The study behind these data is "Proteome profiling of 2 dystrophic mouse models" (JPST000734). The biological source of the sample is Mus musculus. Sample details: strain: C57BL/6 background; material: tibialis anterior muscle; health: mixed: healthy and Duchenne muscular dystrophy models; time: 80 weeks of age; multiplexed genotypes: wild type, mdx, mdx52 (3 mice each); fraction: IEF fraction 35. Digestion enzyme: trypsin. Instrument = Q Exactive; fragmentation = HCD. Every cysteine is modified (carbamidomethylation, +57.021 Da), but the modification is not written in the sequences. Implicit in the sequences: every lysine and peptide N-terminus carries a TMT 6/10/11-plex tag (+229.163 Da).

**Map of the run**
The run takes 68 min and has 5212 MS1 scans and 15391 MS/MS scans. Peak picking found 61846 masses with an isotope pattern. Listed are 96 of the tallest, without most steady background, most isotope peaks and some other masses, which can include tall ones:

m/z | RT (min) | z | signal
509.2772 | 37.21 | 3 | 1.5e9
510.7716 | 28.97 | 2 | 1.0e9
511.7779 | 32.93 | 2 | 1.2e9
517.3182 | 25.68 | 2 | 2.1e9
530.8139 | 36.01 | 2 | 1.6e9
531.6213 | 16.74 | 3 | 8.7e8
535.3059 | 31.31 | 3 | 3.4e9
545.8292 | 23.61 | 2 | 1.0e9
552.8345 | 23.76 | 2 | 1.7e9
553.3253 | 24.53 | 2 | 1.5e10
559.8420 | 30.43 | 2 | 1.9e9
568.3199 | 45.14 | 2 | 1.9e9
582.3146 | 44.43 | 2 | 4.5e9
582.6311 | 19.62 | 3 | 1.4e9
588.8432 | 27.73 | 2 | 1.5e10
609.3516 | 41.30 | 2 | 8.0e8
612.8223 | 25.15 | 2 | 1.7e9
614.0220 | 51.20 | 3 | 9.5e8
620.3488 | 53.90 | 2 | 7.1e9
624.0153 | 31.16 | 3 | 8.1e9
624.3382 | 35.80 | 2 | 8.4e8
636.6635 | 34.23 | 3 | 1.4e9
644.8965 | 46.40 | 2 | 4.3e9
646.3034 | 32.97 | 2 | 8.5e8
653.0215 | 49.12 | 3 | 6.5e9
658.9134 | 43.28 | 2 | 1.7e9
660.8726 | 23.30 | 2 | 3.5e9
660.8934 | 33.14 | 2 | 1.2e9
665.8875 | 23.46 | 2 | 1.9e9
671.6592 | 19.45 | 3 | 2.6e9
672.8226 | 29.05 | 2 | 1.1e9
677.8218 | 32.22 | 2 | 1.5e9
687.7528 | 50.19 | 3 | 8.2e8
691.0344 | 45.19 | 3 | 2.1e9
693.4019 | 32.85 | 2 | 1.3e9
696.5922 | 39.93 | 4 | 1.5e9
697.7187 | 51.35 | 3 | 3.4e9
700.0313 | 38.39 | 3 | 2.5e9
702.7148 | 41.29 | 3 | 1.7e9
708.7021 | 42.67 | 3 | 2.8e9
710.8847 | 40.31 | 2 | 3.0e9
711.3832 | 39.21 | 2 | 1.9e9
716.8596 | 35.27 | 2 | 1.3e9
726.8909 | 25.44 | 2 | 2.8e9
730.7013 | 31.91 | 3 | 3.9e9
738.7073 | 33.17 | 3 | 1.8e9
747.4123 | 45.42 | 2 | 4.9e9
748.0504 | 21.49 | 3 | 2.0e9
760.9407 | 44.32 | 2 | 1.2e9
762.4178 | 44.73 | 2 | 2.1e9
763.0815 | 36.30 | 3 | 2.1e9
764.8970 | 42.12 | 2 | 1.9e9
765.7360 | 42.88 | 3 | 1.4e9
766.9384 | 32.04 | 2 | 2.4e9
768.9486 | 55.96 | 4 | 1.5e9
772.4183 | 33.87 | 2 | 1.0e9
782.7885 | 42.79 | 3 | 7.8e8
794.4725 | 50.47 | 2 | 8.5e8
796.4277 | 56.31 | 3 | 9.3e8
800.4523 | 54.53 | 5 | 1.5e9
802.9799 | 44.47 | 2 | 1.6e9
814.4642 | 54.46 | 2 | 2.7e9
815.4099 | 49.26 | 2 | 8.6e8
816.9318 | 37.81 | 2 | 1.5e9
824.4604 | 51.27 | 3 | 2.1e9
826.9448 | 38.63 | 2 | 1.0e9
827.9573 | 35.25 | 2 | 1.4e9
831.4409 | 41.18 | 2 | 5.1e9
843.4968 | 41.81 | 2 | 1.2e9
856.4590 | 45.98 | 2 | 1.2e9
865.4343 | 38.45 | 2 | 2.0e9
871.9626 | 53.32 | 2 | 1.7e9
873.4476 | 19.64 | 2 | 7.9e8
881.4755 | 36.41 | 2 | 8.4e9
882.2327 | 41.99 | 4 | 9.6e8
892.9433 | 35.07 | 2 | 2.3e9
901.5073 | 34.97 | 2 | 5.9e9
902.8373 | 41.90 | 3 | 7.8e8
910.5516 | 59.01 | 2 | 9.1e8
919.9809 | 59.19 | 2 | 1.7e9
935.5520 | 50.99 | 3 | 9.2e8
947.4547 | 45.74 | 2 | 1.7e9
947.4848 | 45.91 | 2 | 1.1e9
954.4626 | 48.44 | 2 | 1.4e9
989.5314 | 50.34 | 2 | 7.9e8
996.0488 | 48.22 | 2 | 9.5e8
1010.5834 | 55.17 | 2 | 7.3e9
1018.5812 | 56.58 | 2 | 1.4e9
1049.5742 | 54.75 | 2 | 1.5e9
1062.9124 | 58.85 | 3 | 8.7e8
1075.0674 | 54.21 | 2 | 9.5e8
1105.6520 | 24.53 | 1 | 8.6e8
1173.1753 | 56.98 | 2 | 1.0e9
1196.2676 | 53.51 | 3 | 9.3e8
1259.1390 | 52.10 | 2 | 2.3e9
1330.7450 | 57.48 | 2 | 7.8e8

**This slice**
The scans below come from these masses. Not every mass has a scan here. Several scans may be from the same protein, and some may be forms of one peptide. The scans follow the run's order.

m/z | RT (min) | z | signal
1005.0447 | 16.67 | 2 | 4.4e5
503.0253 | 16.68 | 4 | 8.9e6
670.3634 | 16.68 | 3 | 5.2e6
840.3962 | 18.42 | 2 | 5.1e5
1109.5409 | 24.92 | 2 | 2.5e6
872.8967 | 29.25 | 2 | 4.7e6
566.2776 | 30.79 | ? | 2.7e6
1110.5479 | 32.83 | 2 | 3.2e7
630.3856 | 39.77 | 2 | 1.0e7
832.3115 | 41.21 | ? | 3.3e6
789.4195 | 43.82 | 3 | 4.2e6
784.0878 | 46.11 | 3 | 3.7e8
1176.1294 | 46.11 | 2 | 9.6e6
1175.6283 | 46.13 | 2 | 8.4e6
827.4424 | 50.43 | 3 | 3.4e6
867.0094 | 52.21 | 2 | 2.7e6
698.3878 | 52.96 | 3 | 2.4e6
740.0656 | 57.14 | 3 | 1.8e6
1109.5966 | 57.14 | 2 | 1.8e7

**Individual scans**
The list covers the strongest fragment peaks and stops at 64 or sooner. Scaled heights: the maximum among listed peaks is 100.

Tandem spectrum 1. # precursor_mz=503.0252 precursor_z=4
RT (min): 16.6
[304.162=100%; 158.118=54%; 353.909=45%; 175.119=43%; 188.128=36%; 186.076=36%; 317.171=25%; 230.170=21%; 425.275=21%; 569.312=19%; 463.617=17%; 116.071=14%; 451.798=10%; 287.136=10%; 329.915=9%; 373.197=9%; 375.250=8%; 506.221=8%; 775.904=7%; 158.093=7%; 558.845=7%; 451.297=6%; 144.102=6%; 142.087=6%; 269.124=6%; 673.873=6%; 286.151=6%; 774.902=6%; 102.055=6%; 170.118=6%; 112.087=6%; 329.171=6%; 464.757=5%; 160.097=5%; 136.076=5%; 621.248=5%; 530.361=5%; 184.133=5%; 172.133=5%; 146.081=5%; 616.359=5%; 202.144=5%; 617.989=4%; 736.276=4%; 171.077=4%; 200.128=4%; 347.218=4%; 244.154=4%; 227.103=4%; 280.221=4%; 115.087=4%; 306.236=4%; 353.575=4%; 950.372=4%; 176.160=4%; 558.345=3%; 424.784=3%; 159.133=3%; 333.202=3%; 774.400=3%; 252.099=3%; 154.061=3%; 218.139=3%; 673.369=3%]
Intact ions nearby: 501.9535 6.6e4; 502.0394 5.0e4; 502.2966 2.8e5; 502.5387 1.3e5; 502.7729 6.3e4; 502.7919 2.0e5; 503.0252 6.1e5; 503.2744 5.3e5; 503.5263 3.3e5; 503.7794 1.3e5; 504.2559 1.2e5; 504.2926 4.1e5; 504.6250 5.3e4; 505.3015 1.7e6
Sequence: KKDVDDDSDER
Probability correct: 98%
Ions assigned: {"Imm-E": 102.06, "Imm-R-NH3": 112.09, "y1-NH3": 158.09, "y1": 175.12, "tag ion": 230.17, "y2-H2O": 286.15, "y2-NH3": 287.14, "y2": 304.16, "b3^3": 353.91, "b5^3": 425.28, "b6^3": 463.62, "y4": 506.22, "b3^2": 530.36, "b9^3": 569.31, "y5": 621.25, "y6": 736.28, "y8": 950.37}

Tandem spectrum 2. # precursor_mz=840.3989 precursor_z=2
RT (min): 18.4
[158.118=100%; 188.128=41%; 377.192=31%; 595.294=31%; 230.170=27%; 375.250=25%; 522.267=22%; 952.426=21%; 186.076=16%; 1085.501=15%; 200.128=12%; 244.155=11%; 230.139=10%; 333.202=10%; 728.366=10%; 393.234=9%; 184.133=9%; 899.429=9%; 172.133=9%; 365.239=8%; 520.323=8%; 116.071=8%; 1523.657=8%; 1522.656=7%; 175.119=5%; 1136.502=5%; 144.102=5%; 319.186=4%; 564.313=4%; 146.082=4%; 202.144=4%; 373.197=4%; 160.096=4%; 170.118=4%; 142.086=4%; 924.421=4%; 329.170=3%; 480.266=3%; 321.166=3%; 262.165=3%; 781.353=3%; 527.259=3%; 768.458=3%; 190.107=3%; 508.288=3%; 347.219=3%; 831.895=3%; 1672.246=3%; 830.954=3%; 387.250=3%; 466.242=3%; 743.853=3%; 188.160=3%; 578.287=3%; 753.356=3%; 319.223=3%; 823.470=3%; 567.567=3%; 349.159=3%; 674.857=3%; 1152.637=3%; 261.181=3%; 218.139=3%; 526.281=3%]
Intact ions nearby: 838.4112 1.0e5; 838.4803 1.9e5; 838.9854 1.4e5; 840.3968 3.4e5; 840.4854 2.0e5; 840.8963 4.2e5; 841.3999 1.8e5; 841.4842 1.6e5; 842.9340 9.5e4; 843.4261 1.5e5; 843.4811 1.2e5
Sequence: YSDGEGNPSPSQGR
Probability correct: 99%
Ions assigned: {"y1": 175.12, "tag ion": 230.17, "a1": 365.24, "b1": 393.23, "b2": 480.27, "y5-H2O": 526.28, "y5-NH3": 527.26, "b3": 595.29, "y7": 728.37, "a5": 753.36, "b5": 781.35, "precursor-NH3^2": 831.90, "y9": 899.43, "a7": 924.42, "b7": 952.43, "y11": 1085.50, "b9": 1136.50}

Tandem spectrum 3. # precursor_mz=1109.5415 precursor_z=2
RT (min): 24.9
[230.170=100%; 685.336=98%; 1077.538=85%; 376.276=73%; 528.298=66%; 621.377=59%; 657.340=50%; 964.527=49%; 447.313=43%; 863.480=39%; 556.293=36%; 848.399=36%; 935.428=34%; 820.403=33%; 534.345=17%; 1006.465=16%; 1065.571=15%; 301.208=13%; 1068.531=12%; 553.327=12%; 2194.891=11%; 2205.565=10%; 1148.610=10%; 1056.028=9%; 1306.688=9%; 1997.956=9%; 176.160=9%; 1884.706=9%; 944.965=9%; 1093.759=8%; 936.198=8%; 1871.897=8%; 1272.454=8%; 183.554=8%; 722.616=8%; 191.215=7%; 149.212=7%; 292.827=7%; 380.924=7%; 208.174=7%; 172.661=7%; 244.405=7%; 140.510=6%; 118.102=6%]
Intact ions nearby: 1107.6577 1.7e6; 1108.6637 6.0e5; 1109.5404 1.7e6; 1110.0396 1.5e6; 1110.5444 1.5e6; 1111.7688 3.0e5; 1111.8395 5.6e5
Sequence: AD(-h2o)SAEYSAM(ox)TTGGQSSAK
Probability correct: 75%
Other candidates: ADS(-h2o)AEYSAM(ox)TTGGQSSAK, probability 15%
Ions assigned, taking the likeliest candidate: {"tag ion": 230.17, "b1": 301.21, "y1": 376.28, "y2": 447.31, "a4": 528.30, "y3": 534.35, "b4": 556.29, "y4": 621.38, "a5": 657.34, "b5": 685.34, "a6": 820.40, "b6": 848.40, "y7": 863.48, "b7": 935.43, "y8": 964.53, "b8": 1006.47, "y9": 1065.57, "precursor-CH4SO^2": 1077.54, "y10-CH4SO": 1148.61, "y12-CH4SO": 1306.69}

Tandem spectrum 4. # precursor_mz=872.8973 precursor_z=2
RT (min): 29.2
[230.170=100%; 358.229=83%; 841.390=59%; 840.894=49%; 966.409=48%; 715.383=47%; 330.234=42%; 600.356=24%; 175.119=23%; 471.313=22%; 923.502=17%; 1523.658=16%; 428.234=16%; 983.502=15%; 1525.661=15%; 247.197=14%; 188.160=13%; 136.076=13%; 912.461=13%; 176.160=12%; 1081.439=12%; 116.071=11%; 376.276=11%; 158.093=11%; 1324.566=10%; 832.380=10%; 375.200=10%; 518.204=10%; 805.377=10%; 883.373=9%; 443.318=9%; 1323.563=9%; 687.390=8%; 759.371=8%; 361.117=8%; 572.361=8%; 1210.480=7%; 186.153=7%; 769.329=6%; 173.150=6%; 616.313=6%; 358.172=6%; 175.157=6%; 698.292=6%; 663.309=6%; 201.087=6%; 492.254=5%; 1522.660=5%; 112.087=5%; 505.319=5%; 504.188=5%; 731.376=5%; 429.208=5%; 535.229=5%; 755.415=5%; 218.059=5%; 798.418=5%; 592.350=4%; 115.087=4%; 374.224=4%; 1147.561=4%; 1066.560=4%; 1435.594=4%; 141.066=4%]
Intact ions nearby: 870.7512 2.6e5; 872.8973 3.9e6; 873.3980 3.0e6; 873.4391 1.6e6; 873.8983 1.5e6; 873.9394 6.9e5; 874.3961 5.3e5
Sequence: QLEDM(ox)NAYCGE(me)R
Probability correct: 90%
Ions assigned: {"Imm-R-NH3": 112.09, "Imm-Y": 136.08, "y1-NH3": 158.09, "y1": 175.12, "tag ion": 230.17, "a1": 330.23, "y3-NH3": 358.17, "b1": 358.23, "int. CGE(me)": 361.12, "y3": 375.20, "a2": 443.32, "b2": 471.31, "y4-NH3": 518.20, "y4": 535.23, "a3": 572.36, "b3": 600.36, "a4": 687.39, "y5": 698.29, "b4": 715.38, "y6": 769.33, "b5-CH4SO": 798.42, "precursor-CH4SO^2": 840.89, "precursor-CH4SO^2 iso1": 841.39, "y7": 883.37, "b6-CH4SO": 912.46, "y8-CH4SO": 966.41, "b7-CH4SO": 983.50, "y9-CH4SO": 1081.44, "y10-CH4SO": 1210.48, "y11-CH4SO": 1323.56, "y11-CH4SO iso1": 1324.57}

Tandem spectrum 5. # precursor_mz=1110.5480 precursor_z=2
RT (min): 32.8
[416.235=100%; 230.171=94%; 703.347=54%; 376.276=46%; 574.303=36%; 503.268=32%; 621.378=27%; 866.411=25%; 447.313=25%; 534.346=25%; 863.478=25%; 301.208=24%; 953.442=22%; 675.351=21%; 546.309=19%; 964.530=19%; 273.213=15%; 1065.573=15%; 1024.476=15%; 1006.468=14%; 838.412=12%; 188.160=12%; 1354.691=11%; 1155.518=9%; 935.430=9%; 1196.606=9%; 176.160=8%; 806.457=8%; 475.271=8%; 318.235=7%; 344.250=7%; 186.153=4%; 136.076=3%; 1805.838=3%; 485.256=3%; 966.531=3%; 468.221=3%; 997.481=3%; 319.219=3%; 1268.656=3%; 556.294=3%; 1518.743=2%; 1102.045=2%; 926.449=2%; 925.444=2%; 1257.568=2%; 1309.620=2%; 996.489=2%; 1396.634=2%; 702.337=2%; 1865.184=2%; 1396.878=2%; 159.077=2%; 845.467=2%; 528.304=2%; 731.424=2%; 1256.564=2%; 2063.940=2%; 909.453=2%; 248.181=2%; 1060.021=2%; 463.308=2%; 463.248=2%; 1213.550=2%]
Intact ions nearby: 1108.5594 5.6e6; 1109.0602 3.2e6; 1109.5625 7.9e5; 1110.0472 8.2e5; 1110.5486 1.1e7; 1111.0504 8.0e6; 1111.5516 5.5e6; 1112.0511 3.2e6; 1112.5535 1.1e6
Sequence: ADSAEYSAMTTGGQSSAK
Probability correct: 99%
Ions assigned: {"Imm-Y": 136.08, "int. SA": 159.08, "tag ion": 230.17, "a1": 273.21, "b1": 301.21, "y1": 376.28, "b2": 416.24, "y2": 447.31, "a3": 475.27, "b3-H2O": 485.26, "b3": 503.27, "y3": 534.35, "a4": 546.31, "b4-H2O": 556.29, "b4": 574.30, "y4": 621.38, "a5": 675.35, "b5": 703.35, "y5-H2O": 731.42, "y6": 806.46, "a6": 838.41, "y7-H2O": 845.47, "y7": 863.48, "b6": 866.41, "a7": 925.44, "a7 iso1": 926.45, "b7-H2O": 935.43, "b7": 953.44, "y8": 964.53, "a8": 996.49, "b8-H2O": 1006.47, "b8": 1024.48, "y9": 1065.57, "b9": 1155.52, "y10": 1196.61, "b10": 1256.56, "b10 iso1": 1257.57, "y12": 1354.69, "b12-H2O": 1396.63}

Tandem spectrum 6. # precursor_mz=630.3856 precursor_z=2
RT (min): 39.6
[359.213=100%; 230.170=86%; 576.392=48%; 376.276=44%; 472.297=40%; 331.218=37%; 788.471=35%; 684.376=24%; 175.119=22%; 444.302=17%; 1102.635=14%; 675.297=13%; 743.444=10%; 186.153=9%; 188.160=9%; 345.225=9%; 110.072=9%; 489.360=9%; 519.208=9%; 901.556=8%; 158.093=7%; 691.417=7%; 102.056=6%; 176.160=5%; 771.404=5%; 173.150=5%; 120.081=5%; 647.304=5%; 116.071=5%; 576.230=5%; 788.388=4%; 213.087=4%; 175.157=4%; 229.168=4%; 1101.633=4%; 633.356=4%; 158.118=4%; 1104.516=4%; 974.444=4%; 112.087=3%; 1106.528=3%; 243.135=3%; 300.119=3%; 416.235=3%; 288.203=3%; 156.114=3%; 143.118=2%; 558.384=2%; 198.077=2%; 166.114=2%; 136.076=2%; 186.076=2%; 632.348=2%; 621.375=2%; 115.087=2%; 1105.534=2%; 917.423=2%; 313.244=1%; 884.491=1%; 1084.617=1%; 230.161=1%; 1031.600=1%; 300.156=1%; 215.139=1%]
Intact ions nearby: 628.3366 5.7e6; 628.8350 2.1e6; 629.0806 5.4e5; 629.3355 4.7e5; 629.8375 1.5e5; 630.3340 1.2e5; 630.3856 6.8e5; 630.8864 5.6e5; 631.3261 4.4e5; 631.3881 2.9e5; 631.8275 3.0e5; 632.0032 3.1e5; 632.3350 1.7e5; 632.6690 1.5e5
Sequence: ELPDSLK
Probability correct: 99%
Ions assigned: {"Imm-E": 102.06, "int. PD": 213.09, "tag ion": 230.17, "int. PDS": 300.12, "a1": 331.22, "b1": 359.21, "y1": 376.28, "a2": 444.30, "b2": 472.30, "y2": 489.36, "y3-H2O": 558.38, "y3": 576.39, "precursor-H2O^2": 621.38, "b4": 684.38, "y4": 691.42, "b5": 771.40, "y5": 788.47, "b6": 884.49, "y6": 901.56}

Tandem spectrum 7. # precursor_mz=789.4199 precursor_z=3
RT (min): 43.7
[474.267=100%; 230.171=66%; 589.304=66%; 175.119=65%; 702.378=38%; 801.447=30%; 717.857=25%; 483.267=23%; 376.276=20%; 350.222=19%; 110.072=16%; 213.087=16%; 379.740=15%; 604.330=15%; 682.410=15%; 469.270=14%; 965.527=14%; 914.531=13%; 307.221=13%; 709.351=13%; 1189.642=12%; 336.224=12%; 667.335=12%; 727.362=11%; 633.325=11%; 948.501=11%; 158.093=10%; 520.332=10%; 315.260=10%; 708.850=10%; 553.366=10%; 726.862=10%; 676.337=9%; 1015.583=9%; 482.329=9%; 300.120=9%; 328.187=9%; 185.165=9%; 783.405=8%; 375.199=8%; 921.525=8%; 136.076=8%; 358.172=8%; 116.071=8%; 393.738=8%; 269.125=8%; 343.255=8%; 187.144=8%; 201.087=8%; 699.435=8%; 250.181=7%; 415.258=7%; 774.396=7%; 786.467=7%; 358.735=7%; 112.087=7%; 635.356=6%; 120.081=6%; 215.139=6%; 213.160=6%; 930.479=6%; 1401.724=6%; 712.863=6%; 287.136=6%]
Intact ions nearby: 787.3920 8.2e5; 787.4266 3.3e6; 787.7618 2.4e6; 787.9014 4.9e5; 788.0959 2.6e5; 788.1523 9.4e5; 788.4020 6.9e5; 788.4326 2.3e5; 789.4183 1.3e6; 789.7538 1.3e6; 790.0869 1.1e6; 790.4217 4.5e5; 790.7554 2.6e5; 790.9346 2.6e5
Sequence: unassigned

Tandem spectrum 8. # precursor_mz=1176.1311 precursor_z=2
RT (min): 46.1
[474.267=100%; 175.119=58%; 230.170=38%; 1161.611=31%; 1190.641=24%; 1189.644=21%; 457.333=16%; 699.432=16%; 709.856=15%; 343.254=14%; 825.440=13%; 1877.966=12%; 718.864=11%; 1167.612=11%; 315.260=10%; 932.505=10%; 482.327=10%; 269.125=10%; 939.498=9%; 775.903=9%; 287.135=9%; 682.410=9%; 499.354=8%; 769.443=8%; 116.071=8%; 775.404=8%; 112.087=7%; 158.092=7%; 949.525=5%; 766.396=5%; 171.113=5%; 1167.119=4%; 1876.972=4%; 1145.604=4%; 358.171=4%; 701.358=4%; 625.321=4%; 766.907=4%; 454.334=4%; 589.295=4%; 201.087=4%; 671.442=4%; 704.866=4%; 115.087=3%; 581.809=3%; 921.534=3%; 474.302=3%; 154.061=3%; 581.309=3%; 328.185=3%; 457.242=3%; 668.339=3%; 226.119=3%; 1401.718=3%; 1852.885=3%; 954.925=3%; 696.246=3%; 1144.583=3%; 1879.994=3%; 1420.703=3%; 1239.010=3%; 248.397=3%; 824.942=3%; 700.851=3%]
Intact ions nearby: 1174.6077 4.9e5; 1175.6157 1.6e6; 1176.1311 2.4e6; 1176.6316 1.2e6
Sequence: IRAESYPDSSTLVIDVAER isolated at M+1
Probability correct: 99%
Ions assigned: {"Imm-R-NH3": 112.09, "y1-NH3": 158.09, "int. VA": 171.11, "y1": 175.12, "int. AE": 201.09, "tag ion": 230.17, "y2-NH3": 287.14, "a1": 315.26, "int. VID": 328.19, "b1": 343.25, "y3-NH3": 358.17, "y4-NH3": 457.24, "y4": 474.27, "b2-NH3": 482.33, "b2": 499.35, "y5": 589.30, "b10^2": 668.34, "a4": 671.44, "b4-NH3": 682.41, "b4": 699.43, "y13^2": 701.36, "b11-H2O^2": 709.86, "b11^2": 718.86, "b12-H2O^2": 766.40, "b5-NH3": 769.44, "b12^2": 775.40, "b12^2 iso1": 775.90, "b13^2": 824.94, "b13^2 iso1": 825.44, "a6": 921.53, "b6-NH3": 932.51, "b6": 949.53, "b8-NH3": 1144.58, "b8": 1161.61, "precursor-NH3^2": 1167.12, "precursor-NH3^2 iso1": 1167.61, "y11": 1189.64, "y11 iso1": 1190.64, "y13": 1401.72, "b15": 1876.97, "b15 iso1": 1877.97}

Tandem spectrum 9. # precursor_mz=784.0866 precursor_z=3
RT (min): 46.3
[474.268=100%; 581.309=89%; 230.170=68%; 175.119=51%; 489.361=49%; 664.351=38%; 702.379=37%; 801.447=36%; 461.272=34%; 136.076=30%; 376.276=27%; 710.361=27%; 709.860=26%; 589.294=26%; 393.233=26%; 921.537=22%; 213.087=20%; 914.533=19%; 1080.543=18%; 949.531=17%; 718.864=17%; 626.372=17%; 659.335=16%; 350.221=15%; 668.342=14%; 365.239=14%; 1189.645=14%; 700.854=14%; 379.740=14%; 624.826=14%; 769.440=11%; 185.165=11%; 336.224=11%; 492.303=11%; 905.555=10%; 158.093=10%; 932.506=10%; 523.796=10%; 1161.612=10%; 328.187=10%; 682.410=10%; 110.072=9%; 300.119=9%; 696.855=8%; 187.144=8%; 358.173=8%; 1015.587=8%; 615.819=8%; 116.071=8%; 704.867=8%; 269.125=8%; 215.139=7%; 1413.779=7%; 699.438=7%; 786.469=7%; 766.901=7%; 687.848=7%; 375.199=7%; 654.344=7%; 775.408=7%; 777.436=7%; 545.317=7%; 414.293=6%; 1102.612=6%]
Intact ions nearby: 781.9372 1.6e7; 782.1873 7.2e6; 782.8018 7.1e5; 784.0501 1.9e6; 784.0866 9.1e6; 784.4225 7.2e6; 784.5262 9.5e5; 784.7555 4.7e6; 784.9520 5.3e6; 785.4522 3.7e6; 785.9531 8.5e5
Sequence: IRAESYPDSSTLVIDVAER
Probability correct: 99%
Ions assigned: {"Imm-Y": 136.08, "y1-NH3": 158.09, "y1": 175.12, "int. TL-CO": 187.14, "int. PD": 213.09, "int. TL": 215.14, "tag ion": 230.17, "int. PDS": 300.12, "int. VID": 328.19, "b4^2": 350.22, "y3-NH3": 358.17, "y3": 375.20, "y4": 474.27, "b7^2": 523.80, "b8^2": 581.31, "y5": 589.29, "b9-H2O^2": 615.82, "b9^2": 624.83, "b10-H2O^2": 659.34, "b10^2": 668.34, "b4-NH3": 682.41, "b4": 699.44, "y6": 702.38, "b11-H2O^2": 709.86, "b11-H2O^2 iso1": 710.36, "b11^2": 718.86, "b12-NH3^2": 766.90, "b5-NH3": 769.44, "b12^2": 775.41, "b5": 786.47, "y7": 801.45, "y8": 914.53, "a6": 921.54, "b6-NH3": 932.51, "b6": 949.53, "y9": 1015.59, "y10": 1102.61, "b8": 1161.61, "y11": 1189.65}

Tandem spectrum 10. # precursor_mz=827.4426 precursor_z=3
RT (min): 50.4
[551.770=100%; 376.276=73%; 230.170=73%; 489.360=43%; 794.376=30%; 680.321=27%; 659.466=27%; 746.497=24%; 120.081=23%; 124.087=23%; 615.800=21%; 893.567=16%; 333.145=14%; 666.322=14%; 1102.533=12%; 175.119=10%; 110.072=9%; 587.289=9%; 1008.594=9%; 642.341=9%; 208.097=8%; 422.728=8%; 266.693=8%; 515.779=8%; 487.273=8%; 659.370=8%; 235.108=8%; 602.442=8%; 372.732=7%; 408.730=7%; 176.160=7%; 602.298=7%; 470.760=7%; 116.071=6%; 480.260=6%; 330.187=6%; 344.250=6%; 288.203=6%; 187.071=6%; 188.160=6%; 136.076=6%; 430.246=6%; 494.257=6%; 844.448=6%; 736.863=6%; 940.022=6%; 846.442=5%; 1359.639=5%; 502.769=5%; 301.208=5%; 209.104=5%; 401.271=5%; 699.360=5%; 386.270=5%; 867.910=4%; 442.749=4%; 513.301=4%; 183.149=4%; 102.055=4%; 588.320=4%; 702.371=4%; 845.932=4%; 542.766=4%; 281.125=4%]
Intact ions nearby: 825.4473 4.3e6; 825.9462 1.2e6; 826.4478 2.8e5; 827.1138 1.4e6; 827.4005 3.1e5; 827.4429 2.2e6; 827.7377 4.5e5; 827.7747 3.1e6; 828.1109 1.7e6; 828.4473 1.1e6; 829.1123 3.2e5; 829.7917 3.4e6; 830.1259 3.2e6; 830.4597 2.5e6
Sequence: RSGEGQE(me)DAGELDFSGLLK
Probability correct: 90%
Ions assigned: {"Imm-E": 102.06, "Imm-F": 120.08, "int. GE": 187.07, "tag ion": 230.17, "int. FS": 235.11, "b4^2": 330.19, "y1": 376.28, "b1": 386.27, "b6^2": 422.73, "y2": 489.36, "b7^2": 494.26, "b3-NH3": 513.30, "b8-H2O^2": 542.77, "b8^2": 551.77, "b9^2": 587.29, "y3": 602.44, "b10^2": 615.80, "b4-NH3": 642.34, "b4": 659.37, "y4": 659.47, "b11^2": 680.32, "b5-NH3": 699.36, "b12^2": 736.86, "y5": 746.50, "b13^2": 794.38, "b6": 844.45, "b14^2": 867.91, "y6": 893.57, "y7": 1008.59, "b8": 1102.53, "b11": 1359.64}

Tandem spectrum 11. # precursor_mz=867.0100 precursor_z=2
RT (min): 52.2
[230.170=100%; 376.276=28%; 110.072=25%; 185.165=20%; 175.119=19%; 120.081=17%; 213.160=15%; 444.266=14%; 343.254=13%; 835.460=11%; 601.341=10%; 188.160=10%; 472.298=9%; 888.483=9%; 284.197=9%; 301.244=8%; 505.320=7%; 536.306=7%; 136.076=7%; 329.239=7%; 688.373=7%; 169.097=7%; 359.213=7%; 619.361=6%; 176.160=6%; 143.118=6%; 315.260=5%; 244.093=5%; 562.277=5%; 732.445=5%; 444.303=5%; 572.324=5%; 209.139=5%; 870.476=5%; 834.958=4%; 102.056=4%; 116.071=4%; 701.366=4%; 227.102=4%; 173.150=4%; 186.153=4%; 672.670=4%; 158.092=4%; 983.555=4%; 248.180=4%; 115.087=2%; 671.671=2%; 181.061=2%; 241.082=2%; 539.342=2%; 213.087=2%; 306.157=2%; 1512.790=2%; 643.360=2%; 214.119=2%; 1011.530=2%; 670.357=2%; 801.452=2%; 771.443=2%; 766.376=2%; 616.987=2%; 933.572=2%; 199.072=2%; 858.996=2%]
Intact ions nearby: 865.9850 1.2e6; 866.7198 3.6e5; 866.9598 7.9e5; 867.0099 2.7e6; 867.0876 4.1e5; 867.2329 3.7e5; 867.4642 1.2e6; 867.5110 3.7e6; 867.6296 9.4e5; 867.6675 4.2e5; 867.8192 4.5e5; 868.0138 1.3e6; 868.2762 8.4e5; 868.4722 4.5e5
Sequence: LEESLSIINEK
Probability correct: 99%
Ions assigned: {"Imm-E": 102.06, "tag ion": 230.17, "a1": 315.26, "b1": 343.25, "y1": 376.28, "a2": 444.30, "b2": 472.30, "y2": 505.32, "b3": 601.34, "y3": 619.36, "b4-H2O": 670.36, "b4": 688.37, "y4": 732.45, "b5": 801.45, "b6-H2O": 870.48, "b6": 888.48, "b7-H2O": 983.56}

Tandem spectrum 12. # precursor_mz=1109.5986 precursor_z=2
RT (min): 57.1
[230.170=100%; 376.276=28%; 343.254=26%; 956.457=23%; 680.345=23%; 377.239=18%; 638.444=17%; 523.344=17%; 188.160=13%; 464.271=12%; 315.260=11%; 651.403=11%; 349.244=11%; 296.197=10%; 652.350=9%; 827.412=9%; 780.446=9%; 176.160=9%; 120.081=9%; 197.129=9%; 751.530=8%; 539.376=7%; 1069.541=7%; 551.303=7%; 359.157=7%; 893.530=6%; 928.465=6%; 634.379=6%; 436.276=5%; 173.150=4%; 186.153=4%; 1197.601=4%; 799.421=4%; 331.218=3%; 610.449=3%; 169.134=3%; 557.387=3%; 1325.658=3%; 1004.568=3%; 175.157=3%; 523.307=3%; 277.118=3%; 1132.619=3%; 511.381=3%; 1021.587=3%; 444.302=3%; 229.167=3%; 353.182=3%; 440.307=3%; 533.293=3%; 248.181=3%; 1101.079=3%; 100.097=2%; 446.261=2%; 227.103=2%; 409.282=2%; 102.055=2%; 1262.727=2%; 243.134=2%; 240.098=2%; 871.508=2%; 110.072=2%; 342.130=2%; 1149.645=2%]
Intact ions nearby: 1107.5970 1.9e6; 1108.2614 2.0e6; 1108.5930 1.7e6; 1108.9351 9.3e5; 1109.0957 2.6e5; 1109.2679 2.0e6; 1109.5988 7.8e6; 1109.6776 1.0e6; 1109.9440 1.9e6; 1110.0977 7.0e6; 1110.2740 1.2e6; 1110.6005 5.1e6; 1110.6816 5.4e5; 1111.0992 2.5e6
Sequence: FSSEFELQQLEQFK
Probability correct: 99%
Ions assigned: {"Imm-E": 102.06, "Imm-F": 120.08, "tag ion": 230.17, "int. EL": 243.13, "int. EF": 277.12, "a1": 349.24, "y1": 376.28, "b1": 377.24, "a2": 436.28, "b2-H2O": 446.26, "b2": 464.27, "a3": 523.31, "y2": 523.34, "b3-H2O": 533.29, "b3": 551.30, "y3-NH3": 634.38, "y3": 651.40, "a4": 652.35, "b4": 680.35, "y4": 780.45, "a5": 799.42, "b5": 827.41, "y5": 893.53, "a6": 928.47, "b6": 956.46, "y6-NH3": 1004.57, "y6": 1021.59, "b7": 1069.54, "precursor-NH3^2": 1101.08, "y7-NH3": 1132.62, "y7": 1149.65, "b8": 1197.60, "y8": 1262.73, "b9": 1325.66}

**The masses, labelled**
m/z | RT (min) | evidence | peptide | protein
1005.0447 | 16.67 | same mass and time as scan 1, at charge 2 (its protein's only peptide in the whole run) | KKDVDDDSDER | Abcf1 (rests on one peptide)
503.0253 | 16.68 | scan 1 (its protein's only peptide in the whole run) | KKDVDDDSDER | Abcf1 (rests on one peptide)
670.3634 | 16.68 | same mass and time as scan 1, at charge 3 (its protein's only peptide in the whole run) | KKDVDDDSDER | Abcf1 (rests on one peptide)
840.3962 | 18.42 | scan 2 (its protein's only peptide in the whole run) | YSDGEGNPSPSQGR | Col12a1 (rests on one peptide)
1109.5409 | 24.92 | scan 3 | AD(-h2o)SAEYSAM(ox)TTGGQSSAK (site uncertain) | Mybpc1
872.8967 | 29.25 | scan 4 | QLEDM(ox)NAYCGE(me)R | Mybpc1
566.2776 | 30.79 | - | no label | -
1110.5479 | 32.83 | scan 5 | ADSAEYSAMTTGGQSSAK | Mybpc1
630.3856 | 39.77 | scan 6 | ELPDSLK | Lrrc2
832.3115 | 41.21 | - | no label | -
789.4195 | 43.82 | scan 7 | no label | -
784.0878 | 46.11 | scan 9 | IRAESYPDSSTLVIDVAER | Mybpc1
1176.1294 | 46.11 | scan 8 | IRAESYPDSSTLVIDVAER isolated at M+1 | Mybpc1
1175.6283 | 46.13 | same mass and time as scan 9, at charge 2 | IRAESYPDSSTLVIDVAER | Mybpc1
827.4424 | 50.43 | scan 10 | RSGEGQE(me)DAGELDFSGLLK | Mybpc1
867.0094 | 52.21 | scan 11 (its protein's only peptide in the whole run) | LEESLSIINEK | Ppp1r21 (rests on one peptide)
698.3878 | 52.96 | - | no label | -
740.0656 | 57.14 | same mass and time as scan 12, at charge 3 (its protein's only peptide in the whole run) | FSSEFELQQLEQFK | Anpep (rests on one peptide)
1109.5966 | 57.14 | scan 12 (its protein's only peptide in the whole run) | FSSEFELQQLEQFK | Anpep (rests on one peptide)

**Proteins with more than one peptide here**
- Scans 3, 4, 5, 8, 9 and 10: 4 peptides of Myosin-binding protein C, slow-type (Mybpc1, Q6P6L5). These scans cover residues 178-196, 348-359, 409-426 and 574-592 of its 1124 residues.